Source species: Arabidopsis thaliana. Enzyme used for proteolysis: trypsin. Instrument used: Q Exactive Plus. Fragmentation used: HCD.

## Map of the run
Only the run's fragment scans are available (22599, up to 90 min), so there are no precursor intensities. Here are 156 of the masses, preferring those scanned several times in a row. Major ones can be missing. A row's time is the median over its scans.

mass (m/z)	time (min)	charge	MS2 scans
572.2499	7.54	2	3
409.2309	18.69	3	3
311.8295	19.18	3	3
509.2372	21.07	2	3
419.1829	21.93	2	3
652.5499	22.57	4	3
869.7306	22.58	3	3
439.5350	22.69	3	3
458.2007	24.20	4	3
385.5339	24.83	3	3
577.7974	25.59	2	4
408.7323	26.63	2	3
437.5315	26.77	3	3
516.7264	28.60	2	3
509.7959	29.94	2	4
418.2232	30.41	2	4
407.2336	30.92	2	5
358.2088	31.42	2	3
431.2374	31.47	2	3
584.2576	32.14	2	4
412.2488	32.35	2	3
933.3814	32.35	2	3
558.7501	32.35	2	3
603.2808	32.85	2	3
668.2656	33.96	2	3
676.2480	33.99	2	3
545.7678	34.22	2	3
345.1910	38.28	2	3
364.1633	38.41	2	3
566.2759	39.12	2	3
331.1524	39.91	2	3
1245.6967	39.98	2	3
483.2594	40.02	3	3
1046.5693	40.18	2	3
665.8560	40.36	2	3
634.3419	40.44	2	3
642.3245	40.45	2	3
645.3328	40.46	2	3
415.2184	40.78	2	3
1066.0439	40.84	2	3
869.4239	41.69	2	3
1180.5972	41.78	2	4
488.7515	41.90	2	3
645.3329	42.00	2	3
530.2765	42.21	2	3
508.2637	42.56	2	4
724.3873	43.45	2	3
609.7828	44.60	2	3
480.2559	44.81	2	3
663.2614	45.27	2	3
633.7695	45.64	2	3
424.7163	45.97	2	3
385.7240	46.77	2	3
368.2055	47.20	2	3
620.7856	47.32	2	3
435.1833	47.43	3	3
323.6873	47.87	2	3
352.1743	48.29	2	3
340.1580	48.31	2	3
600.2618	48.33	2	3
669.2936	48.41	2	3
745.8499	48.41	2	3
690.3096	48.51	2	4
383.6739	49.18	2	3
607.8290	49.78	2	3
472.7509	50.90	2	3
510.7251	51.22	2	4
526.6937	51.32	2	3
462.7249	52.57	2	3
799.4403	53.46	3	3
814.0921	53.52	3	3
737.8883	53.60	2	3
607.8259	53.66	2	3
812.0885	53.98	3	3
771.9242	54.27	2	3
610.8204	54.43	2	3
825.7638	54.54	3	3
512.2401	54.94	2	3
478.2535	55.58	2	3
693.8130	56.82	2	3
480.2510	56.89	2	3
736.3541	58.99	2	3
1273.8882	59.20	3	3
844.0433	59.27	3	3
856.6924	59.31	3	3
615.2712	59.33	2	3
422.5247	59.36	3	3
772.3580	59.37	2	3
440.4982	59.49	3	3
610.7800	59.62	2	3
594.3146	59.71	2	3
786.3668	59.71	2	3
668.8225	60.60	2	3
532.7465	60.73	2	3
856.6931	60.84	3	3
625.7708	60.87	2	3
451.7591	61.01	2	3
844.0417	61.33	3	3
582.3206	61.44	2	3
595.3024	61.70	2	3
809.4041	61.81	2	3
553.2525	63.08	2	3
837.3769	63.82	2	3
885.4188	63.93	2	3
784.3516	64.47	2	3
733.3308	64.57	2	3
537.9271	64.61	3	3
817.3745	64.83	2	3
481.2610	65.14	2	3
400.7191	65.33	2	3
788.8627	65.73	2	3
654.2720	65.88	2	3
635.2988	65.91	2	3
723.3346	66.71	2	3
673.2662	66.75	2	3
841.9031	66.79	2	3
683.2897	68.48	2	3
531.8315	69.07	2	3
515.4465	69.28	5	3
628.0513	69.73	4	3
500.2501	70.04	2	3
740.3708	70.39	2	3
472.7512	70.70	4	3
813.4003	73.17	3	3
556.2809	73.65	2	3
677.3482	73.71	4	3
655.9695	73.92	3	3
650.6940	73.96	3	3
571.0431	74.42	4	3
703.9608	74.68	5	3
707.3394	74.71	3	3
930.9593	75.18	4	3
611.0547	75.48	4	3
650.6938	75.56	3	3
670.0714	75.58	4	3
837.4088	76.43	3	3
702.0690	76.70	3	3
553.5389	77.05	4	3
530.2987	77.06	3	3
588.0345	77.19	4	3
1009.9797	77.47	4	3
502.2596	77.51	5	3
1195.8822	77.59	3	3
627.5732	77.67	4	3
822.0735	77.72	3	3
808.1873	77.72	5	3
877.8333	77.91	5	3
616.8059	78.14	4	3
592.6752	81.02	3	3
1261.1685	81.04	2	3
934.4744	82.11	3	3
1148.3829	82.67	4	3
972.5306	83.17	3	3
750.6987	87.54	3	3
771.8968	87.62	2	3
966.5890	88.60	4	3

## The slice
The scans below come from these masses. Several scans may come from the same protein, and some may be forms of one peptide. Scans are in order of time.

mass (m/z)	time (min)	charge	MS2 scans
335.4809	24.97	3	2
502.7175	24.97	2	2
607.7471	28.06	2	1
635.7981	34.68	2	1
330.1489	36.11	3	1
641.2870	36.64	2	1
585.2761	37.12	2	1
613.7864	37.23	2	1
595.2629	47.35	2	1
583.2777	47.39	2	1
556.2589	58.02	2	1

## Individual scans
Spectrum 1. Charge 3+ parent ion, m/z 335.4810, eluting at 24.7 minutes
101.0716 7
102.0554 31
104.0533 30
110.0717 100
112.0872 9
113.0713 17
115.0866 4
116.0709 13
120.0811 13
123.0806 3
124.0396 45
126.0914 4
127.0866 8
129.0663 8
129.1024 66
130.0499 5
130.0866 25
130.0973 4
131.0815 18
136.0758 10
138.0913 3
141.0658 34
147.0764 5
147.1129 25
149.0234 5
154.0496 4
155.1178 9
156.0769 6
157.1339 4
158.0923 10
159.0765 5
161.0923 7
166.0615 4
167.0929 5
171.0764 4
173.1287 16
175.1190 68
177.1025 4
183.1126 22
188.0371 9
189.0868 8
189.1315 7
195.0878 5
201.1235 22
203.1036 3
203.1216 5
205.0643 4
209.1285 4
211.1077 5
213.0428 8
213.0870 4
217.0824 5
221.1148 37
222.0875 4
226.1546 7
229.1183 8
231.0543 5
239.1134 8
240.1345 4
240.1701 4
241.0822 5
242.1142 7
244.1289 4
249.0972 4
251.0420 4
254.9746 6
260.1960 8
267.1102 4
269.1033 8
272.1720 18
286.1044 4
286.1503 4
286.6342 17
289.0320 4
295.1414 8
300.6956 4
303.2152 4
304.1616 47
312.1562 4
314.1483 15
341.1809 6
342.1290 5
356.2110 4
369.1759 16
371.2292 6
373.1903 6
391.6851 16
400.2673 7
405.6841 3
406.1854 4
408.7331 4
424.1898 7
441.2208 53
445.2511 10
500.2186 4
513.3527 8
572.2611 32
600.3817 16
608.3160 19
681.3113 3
Best hit: GM[+15.9949]EVMHER
How sure: almost certain
Alternatives: nothing close
From: Photosystem II protein D1 (psbA, P83755)
Identified fragments: 102.0554 Imm-E, 104.0533 Imm-M, 110.0717 Imm-H, 112.0872 Imm-R-NH3, 141.0658 b2-CH4SO, 158.0923 y1-NH3, 175.1190 y1, 205.0643 b2, 221.1148 y3++, 286.1503 y2-H2O, 286.6342 y4++, 304.1616 y2, 314.1483 precursor-CH4SO+++, 369.1759 b4-CH4SO, 391.6851 y6-H2O++, 424.1898 y3-NH3, 441.2208 y3, 500.2186 b5-CH4SO, 572.2611 y4

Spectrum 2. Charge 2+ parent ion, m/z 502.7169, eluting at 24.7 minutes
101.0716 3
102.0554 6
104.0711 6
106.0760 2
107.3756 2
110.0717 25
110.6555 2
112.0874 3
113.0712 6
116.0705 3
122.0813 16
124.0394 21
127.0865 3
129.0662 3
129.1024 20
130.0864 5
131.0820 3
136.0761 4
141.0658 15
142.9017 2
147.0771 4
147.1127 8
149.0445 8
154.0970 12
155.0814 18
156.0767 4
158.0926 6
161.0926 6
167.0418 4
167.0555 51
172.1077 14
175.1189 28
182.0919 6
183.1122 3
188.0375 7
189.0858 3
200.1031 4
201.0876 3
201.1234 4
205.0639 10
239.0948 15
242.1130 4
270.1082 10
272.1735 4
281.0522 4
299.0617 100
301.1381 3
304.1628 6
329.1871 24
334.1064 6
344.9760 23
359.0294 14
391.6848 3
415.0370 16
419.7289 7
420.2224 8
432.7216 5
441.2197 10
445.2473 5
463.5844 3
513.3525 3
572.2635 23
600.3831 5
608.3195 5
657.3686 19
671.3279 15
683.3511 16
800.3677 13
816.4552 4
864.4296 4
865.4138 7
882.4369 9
Same neutral mass as scan 1, in a different charge state and at about the same time. The peaks in common include scan 1's b2, y1, y2, y3 and y4.
Best hit: GM[+15.9949]EVMHER
How sure: almost certain
Alternatives: nothing close
From: Photosystem II protein D1 (psbA, P83755)
Identified fragments: 102.0554 Imm-E, 110.0717 Imm-H, 112.0874 Imm-R-NH3, 141.0658 b2-CH4SO, 158.0926 y1-NH3, 175.1189 y1, 205.0639 b2, 270.1082 b3-CH4SO, 304.1628 y2, 334.1064 b3, 391.6848 y6-H2O++, 441.2197 y3, 572.2635 y4, 671.3279 y5, 800.3677 y6

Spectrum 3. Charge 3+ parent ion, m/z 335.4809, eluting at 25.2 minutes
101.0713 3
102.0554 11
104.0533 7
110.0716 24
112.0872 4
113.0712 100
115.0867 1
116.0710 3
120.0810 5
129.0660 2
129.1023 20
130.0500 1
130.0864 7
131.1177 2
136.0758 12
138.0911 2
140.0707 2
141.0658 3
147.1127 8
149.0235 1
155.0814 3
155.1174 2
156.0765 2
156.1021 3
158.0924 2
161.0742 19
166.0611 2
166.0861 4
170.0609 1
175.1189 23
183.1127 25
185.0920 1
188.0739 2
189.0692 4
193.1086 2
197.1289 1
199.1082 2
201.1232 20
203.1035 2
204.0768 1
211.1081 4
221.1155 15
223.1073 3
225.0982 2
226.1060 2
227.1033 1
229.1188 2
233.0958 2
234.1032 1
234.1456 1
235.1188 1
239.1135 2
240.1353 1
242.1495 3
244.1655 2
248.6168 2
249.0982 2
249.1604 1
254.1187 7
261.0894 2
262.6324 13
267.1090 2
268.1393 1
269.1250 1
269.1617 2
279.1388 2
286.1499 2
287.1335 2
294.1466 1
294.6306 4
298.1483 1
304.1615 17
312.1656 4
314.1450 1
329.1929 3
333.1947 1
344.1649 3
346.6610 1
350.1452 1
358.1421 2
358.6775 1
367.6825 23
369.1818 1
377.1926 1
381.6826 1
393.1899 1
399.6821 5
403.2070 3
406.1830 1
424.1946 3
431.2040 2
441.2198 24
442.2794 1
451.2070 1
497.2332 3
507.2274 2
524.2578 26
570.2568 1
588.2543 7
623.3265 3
Same precursor as scan 1. A modification may sit on another residue here, which would move the fragments between the two sites. Recurring here: that scan's y1, y2, y3 and y3++.
Best hit: GMEVM[+15.9949]HER
How sure: almost certain
Alternatives: nothing close
From: Photosystem II protein D1 (psbA, P83755)
Identified fragments: 102.0554 Imm-E, 104.0533 Imm-M, 110.0716 Imm-H, 112.0872 Imm-R-NH3, 158.0924 y1-NH3, 161.0742 a2, 175.1189 y1, 189.0692 b2, 221.1155 y3++, 262.6324 y4-CH4SO++, 286.1499 y2-H2O, 287.1335 y2-NH3, 294.6306 y4++, 304.1615 y2, 312.1656 y5-CH4SO++, 344.1649 y5++, 399.6821 y6-H2O++, 424.1946 y3-NH3, 441.2198 y3, 524.2578 y4-CH4SO, 588.2543 y4, 623.3265 y5-CH4SO

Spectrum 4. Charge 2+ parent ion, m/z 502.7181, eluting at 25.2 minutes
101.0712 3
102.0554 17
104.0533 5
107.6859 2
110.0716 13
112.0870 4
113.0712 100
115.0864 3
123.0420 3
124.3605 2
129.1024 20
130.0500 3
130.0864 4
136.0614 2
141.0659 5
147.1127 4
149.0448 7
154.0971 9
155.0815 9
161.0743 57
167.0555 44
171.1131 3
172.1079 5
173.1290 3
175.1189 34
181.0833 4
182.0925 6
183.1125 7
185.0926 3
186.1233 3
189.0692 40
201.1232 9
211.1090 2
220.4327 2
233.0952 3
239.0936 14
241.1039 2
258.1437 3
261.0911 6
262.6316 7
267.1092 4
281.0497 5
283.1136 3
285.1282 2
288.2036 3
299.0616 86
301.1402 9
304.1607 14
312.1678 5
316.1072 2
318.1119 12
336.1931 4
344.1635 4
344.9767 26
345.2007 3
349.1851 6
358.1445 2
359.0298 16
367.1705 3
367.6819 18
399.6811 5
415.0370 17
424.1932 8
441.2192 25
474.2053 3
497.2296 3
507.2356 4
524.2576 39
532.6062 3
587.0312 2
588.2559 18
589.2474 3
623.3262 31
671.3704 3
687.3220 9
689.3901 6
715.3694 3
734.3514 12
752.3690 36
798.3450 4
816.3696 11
The same neutral mass as scan 1, in a different charge state. A modification may sit on another residue here, which would move the fragments between the two sites. Recurring here: scan 1's y1, y2 and y3.
Best hit: GMEVM[+15.9949]HER
How sure: almost certain
Alternatives: nothing close
From: Photosystem II protein D1 (psbA, P83755)
Identified fragments: 102.0554 Imm-E, 104.0533 Imm-M, 110.0716 Imm-H, 112.0870 Imm-R-NH3, 161.0743 a2, 175.1189 y1, 189.0692 b2, 304.1607 y2, 312.1678 y5-CH4SO++, 318.1119 b3, 344.1635 y5++, 399.6811 y6-H2O++, 424.1932 y3-NH3, 441.2192 y3, 474.2053 y7++, 524.2576 y4-CH4SO, 588.2559 y4, 623.3262 y5-CH4SO, 687.3220 y5, 752.3690 y6-CH4SO, 816.3696 y6

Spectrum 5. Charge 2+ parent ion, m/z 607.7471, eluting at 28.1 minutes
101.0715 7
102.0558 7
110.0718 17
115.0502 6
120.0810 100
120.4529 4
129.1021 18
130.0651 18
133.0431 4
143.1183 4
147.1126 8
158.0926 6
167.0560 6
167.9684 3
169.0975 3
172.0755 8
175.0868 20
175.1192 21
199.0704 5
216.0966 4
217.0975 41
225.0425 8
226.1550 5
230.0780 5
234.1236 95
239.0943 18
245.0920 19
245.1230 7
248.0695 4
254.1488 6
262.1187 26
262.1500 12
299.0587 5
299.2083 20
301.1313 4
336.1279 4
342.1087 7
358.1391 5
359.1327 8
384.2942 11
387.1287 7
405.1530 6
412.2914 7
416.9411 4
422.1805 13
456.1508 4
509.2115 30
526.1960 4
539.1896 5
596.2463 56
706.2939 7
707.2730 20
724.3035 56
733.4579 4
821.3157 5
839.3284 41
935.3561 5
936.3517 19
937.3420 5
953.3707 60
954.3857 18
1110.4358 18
Best hit: NFNDQSSC[+57.0215]SR
How sure: almost certain
Alternatives: nothing close
From: Xyloglucan endotransglucosylase/hydrolase protein 14 (XTH14, Q9ZSU4)
Identified fragments: 101.0715 Imm-Q, 120.0810 Imm-F, 133.0431 Imm-C(cam), 158.0926 y1-NH3, 175.1192 y1, 216.0966 internal QS, 230.0780 internal ND, 234.1236 a2, 245.0920 b2-NH3, 245.1230 y2-NH3, 248.0695 internal SC[+57.0215], 262.1187 b2, 262.1500 y2, 359.1327 b3-NH3, 405.1530 y3-NH3, 422.1805 y3, 509.2115 y4, 596.2463 y5, 706.2939 y6-H2O, 707.2730 y6-NH3, 724.3035 y6, 821.3157 y7-H2O, 839.3284 y7, 935.3561 y8-H2O, 936.3517 y8-NH3, 953.3707 y8

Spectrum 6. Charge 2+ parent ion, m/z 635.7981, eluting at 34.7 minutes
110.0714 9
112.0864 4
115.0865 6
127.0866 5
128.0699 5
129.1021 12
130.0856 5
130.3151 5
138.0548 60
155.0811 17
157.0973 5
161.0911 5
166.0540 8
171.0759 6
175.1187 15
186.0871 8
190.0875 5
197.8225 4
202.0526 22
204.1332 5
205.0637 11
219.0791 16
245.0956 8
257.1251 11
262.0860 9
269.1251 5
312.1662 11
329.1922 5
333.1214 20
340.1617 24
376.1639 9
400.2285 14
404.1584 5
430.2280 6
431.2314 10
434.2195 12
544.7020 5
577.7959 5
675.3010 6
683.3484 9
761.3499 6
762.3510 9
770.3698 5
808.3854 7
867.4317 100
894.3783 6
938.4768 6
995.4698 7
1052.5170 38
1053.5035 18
Best hit: AM[+15.9949]GGAPSGPEAGPR
How sure: almost certain
Alternatives: nothing close
From: Sodium/calcium exchanger NCL (NCL, Q8L636)
Identified fragments: 112.0864 Imm-R-NH3, 155.0811 b2-CH4SO, 175.1187 y1, 186.0871 internal GGA, 205.0637 internal M[+15.9949]G, 219.0791 b2, 262.0860 internal M[+15.9949]GG, 269.1251 b4-CH4SO, 312.1662 y3-NH3, 329.1922 y3, 333.1214 b4, 340.1617 b5-CH4SO, 376.1639 a5, 400.2285 y4, 404.1584 b5, 434.2195 y9++, 683.3484 y7, 770.3698 y8, 867.4317 y9, 938.4768 y10, 1052.5170 y12

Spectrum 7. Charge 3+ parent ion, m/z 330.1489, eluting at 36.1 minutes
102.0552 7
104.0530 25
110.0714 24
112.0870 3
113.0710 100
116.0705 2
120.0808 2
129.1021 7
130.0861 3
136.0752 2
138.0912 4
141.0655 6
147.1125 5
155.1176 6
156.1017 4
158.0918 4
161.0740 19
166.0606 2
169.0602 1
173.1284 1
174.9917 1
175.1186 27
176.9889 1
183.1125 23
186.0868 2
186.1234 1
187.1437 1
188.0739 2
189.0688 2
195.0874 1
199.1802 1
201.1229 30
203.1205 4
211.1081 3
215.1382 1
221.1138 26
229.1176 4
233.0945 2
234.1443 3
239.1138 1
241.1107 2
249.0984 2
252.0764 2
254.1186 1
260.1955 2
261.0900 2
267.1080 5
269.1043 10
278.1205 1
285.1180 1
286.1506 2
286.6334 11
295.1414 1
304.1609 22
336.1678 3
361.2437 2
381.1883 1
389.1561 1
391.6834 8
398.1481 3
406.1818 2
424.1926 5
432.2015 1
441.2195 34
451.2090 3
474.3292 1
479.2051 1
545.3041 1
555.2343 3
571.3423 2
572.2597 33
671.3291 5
Compared with scan 2, this peptide measures about 15.99 Da lighter. Shared peaks include that scan's y1, y2, y3, y4 and y5. Shifted by that mass: that scan's b2 to 189.0688.
Best hit: GMEVMHER
How sure: almost certain
Alternatives: nothing close
From: Photosystem II protein D1 (psbA, P83755)
Identified fragments: 102.0552 Imm-E, 104.0530 Imm-M, 110.0714 Imm-H, 112.0870 Imm-R-NH3, 158.0918 y1-NH3, 161.0740 a2, 175.1186 y1, 189.0688 b2, 201.1229 internal EV-CO, 211.1081 internal EV-H2O, 221.1138 y3++, 229.1176 internal EV, 233.0945 internal ME-CO, 239.1138 internal HE-CO, 241.1107 internal MH-CO, 249.0984 internal HE-H2O, 261.0900 internal ME, 267.1080 internal HE, 269.1043 internal MH, 278.1205 y4-NH3++, 286.1506 y2-H2O, 286.6334 y4++, 304.1609 y2, 336.1678 y5++, 391.6834 y6-H2O++, 398.1481 internal MHE, 424.1926 y3-NH3, 441.2195 y3, 555.2343 y4-NH3, 572.2597 y4, 671.3291 y5

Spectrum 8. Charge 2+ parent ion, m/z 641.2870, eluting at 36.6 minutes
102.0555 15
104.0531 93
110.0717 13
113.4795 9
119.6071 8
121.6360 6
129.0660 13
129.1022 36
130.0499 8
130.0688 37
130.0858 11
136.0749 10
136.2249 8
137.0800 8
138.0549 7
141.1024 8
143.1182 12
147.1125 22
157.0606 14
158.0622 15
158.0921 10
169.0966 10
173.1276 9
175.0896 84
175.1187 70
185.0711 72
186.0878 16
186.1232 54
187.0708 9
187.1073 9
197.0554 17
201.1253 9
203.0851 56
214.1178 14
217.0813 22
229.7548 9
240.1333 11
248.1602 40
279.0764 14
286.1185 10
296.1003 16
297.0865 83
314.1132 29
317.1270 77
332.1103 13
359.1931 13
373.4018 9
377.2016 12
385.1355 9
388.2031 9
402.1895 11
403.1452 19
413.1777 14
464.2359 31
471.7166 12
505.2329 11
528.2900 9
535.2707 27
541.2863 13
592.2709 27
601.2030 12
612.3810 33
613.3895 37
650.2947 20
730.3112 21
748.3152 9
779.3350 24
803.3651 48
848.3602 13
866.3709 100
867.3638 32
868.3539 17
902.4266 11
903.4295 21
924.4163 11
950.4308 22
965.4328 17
Best hit: MANVSEDASETK
How sure: almost certain
Alternatives: nothing close
From: UTP--glucose-1-phosphate uridylyltransferase 1 (UGP1, P57751)
Identified fragments: 102.0555 Imm-E, 104.0531 Imm-M, 129.1022 y1-H2O, 130.0858 y1-NH3, 147.1125 y1, 175.0896 a2, 185.0711 b2-H2O, 203.0851 b2, 248.1602 y2, 317.1270 b3, 332.1103 internal SED, 359.1931 y3-H2O, 377.2016 y3, 403.1452 internal SEDA, 464.2359 y4, 535.2707 y5, 650.2947 y6, 779.3350 y7, 848.3602 y8-H2O, 866.3709 y8, 965.4328 y9

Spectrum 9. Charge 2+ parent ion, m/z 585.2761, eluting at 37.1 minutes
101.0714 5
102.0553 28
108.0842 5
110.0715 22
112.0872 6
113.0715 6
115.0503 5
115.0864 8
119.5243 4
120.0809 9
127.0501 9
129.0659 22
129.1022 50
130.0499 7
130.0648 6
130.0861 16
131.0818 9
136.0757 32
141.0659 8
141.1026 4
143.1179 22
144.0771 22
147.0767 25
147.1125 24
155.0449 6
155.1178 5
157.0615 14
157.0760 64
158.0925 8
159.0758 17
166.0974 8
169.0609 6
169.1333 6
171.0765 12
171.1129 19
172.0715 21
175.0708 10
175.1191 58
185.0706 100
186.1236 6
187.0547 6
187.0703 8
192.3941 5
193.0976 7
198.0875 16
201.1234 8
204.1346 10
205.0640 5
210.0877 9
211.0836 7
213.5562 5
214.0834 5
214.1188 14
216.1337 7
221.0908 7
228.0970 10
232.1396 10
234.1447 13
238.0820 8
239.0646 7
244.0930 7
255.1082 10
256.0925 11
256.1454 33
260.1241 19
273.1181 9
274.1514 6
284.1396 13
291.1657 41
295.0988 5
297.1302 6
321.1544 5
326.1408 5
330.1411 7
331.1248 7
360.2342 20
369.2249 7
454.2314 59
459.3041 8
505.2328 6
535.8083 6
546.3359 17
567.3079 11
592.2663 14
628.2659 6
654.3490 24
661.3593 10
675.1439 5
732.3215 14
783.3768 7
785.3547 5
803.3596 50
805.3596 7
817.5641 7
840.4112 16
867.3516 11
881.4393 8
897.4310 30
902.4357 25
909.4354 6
Best hit: NGTGGESIYGSK
How sure: almost certain
Alternatives: nothing close
From: Peptidyl-prolyl cis-trans isomerase CYP19-1 (CYP19-1, Q38900) (or a close relative)
Identified fragments: 102.0553 Imm-E, 129.1022 y1-H2O, 130.0861 y1-NH3, 136.0757 Imm-Y, 144.0771 a2, 147.1125 y1, 155.0449 b2-NH3, 172.0715 b2, 216.1337 y2-H2O, 234.1447 y2, 244.0930 internal GGE, 255.1082 b3-H2O, 256.0925 b3-NH3, 273.1181 b3, 291.1657 y3, 330.1411 b4, 331.1248 internal GGES, 454.2314 y4, 567.3079 y5, 654.3490 y6, 783.3768 y7, 840.4112 y8, 897.4310 y9

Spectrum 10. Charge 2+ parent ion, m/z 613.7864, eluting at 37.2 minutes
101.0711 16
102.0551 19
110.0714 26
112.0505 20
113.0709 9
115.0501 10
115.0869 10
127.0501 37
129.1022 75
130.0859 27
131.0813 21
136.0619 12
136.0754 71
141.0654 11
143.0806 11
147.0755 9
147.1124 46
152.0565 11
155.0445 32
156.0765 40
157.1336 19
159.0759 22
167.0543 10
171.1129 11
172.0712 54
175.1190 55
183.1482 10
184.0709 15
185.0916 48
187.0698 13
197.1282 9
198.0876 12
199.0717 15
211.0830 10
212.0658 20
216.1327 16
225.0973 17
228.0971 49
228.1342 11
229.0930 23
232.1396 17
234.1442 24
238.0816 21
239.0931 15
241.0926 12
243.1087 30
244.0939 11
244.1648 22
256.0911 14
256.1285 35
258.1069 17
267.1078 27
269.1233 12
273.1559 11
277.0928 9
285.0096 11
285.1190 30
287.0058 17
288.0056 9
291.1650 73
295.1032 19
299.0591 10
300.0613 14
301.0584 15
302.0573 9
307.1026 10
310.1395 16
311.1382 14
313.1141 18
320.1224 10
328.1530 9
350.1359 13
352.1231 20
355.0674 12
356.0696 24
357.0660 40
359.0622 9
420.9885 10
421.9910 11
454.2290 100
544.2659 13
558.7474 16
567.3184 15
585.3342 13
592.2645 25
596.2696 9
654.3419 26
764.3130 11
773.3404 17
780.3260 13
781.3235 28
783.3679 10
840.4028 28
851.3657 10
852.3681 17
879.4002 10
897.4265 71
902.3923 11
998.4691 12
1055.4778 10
Relative to scan 9, the neutral mass is about 57.02 Da heavier. The peaks in common include that scan's y1, y2, y3, y4, y5, y6, y8 and y9. Shifted by that mass: scan 9's b2 to 229.0930 (b3 here).
Best hit: GNGTGGESIYGSK
How sure: almost certain
Alternatives: nothing close
From: Peptidyl-prolyl cis-trans isomerase CYP19-1 (CYP19-1, Q38900) (or a close relative)
Identified fragments: 102.0551 Imm-E, 129.1022 y1-H2O, 130.0859 y1-NH3, 136.0754 Imm-Y, 147.1124 y1, 155.0445 b2-NH3, 172.0712 b2, 211.0830 b3-H2O, 212.0658 b3-NH3, 216.1327 y2-H2O, 229.0930 b3, 234.1442 y2, 244.0939 internal GGE, 273.1559 y3-H2O, 291.1650 y3, 313.1141 b4-NH3, 454.2290 y4, 567.3184 y5, 654.3419 y6, 773.3404 b9, 840.4028 y8, 897.4265 y9, 998.4691 y10

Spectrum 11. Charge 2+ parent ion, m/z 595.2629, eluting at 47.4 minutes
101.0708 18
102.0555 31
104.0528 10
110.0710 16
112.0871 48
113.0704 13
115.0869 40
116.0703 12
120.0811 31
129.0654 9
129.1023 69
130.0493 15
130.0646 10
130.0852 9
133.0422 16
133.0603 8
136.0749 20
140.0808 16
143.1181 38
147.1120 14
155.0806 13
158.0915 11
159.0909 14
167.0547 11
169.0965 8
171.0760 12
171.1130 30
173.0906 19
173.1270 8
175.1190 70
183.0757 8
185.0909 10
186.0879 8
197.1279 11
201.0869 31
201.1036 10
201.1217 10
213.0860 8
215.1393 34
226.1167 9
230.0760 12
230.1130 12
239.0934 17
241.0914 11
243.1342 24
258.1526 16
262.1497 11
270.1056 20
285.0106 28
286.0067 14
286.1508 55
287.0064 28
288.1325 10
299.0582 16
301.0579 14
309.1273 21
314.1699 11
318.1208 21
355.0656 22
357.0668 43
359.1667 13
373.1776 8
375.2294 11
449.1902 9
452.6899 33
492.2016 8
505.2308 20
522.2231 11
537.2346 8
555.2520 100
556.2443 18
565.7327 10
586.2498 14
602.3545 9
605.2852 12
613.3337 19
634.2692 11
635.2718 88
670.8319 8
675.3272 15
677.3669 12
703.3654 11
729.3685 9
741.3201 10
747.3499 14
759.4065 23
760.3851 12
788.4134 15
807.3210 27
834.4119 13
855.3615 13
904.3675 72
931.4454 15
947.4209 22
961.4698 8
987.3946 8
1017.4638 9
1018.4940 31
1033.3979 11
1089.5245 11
Best hit: [+42.0106]-SRPGDWNC[+57.0215]R
How sure: almost certain
Alternatives: nothing close
From: At3g15680 (At3g15680, Q9LW11)
Identified fragments: 102.0555 a1, 112.0871 Imm-R-NH3, 130.0493 b1, 133.0422 Imm-C(cam), 158.0915 y1-NH3, 159.0909 Imm-W, 175.1190 y1, 258.1526 a2, 286.1508 b2, 318.1208 y2-NH3, 449.1902 y3, 452.6899 y7++, 522.2231 y8-NH3++, 537.2346 b5-H2O, 555.2520 b5, 586.2498 precursor-H2O++, 635.2718 y4, 807.3210 y6, 904.3675 y7

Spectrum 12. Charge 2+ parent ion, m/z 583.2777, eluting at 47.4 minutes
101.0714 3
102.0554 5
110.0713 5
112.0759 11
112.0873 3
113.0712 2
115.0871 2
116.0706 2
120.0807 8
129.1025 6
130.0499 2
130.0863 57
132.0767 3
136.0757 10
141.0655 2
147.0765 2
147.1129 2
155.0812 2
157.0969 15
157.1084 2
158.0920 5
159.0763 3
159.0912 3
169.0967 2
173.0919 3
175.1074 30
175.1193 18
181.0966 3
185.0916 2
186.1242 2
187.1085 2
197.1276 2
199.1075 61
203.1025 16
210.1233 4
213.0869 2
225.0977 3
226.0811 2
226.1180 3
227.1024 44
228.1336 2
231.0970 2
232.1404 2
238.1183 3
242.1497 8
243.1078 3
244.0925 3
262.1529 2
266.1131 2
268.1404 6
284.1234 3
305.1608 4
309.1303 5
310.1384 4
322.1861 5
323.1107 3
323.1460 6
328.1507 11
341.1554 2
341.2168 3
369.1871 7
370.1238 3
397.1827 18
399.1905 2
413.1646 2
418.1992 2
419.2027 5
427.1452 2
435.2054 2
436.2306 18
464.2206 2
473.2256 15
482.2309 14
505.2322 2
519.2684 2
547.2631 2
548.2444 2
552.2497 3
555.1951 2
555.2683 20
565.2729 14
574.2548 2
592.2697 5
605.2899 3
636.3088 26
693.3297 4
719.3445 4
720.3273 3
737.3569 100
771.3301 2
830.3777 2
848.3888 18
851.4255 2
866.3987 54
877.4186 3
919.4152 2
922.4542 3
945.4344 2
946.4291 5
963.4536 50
Best hit: TTPETAENFR
How sure: almost certain
Alternatives: nothing close
From: Peptidyl-prolyl cis-trans isomerase CYP19-1 (CYP19-1, Q38900)
Identified fragments: 102.0554 Imm-E, 112.0873 Imm-R-NH3, 120.0807 Imm-F, 155.0812 internal TA-H2O, 157.1084 y1-H2O, 158.0920 y1-NH3, 173.0919 internal TA, 175.1074 a2, 175.1193 y1, 181.0966 internal TP-H2O, 185.0916 b2-H2O, 199.1075 internal TP, 203.1025 b2, 213.0869 internal ET-H2O, 226.0811 internal EN-H2O, 227.1024 internal PE, 231.0970 internal ET, 244.0925 internal EN, 305.1608 y2-NH3, 310.1384 internal TPE-H2O, 322.1861 y2, 328.1507 internal TPE, 369.1871 y6++, 399.1905 internal PETA, 419.2027 y3-NH3, 436.2306 y3, 473.2256 y8-H2O++, 482.2309 y8++, 547.2631 y4-H2O, 548.2444 y4-NH3, 565.2729 y4, 636.3088 y5, 719.3445 y6-H2O, 720.3273 y6-NH3, 737.3569 y6, 848.3888 y7-H2O, 866.3987 y7, 945.4344 y8-H2O, 946.4291 y8-NH3, 963.4536 y8

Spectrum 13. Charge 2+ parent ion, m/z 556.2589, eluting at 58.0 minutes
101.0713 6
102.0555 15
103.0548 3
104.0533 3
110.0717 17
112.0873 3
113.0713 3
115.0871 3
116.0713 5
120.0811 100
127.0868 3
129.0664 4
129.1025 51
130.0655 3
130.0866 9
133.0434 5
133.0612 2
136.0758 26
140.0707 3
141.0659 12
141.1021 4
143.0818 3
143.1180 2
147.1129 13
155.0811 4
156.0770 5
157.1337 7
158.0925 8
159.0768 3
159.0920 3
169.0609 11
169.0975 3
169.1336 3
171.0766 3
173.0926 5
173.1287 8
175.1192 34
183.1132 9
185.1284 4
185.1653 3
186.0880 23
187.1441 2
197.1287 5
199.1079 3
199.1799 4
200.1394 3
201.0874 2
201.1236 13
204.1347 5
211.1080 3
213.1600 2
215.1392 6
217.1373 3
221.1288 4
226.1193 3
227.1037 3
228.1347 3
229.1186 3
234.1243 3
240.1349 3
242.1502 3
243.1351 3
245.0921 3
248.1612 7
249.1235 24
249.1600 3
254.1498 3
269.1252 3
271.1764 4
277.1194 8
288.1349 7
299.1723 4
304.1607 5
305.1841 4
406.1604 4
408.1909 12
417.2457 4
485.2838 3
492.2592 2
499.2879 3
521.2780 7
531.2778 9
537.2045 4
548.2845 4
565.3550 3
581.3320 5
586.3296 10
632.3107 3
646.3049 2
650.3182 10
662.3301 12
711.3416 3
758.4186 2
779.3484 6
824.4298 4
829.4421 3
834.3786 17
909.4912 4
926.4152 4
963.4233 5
Best hit: ANFEELC[+57.0215]TK
How sure: almost certain
Alternatives: nothing close
From: Long chain acyl-CoA synthetase 9, chloroplastic (LACS9, Q9CAP8)
Identified fragments: 102.0555 Imm-E, 120.0811 Imm-F, 129.1025 y1-H2O, 130.0866 y1-NH3, 133.0434 Imm-C(cam), 147.1129 y1, 158.0925 a2, 169.0609 b2-NH3, 186.0880 b2, 248.1612 y2, 406.1604 internal FEE, 408.1909 y3, 521.2780 y4, 632.3107 y5-H2O, 650.3182 y5, 779.3484 y6, 926.4152 y7

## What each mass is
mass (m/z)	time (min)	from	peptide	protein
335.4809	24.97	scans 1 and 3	GMEVM[+15.9949]HER	psbA
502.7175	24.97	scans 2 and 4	GMEVM[+15.9949]HER	psbA
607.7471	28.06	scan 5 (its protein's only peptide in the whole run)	NFNDQSSC[+57.0215]SR	XTH14 (rests on one peptide)
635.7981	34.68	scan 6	AM[+15.9949]GGAPSGPEAGPR	NCL
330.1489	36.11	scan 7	GMEVMHER	psbA
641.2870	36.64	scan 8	MANVSEDASETK	UGP1
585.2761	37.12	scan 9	NGTGGESIYGSK	CYP19-1 (or a close relative)
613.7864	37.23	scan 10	GNGTGGESIYGSK	CYP19-1 (or a close relative)
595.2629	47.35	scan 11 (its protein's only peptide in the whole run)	[+42.0106]-SRPGDWNC[+57.0215]R	At3g15680 (Q9LW11) (rests on one peptide)
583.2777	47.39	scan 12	TTPETAENFR	CYP19-1
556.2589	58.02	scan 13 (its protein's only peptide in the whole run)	ANFEELC[+57.0215]TK	LACS9 (rests on one peptide)

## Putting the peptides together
- Scans 9, 10 and 12: 3 peptides of Peptidyl-prolyl cis-trans isomerase CYP19-1 (CYP19-1, Q38900). These scans cover residues 29-38 and 78-90 of its 173 residues. 2 of the peptides could also come from a close relative.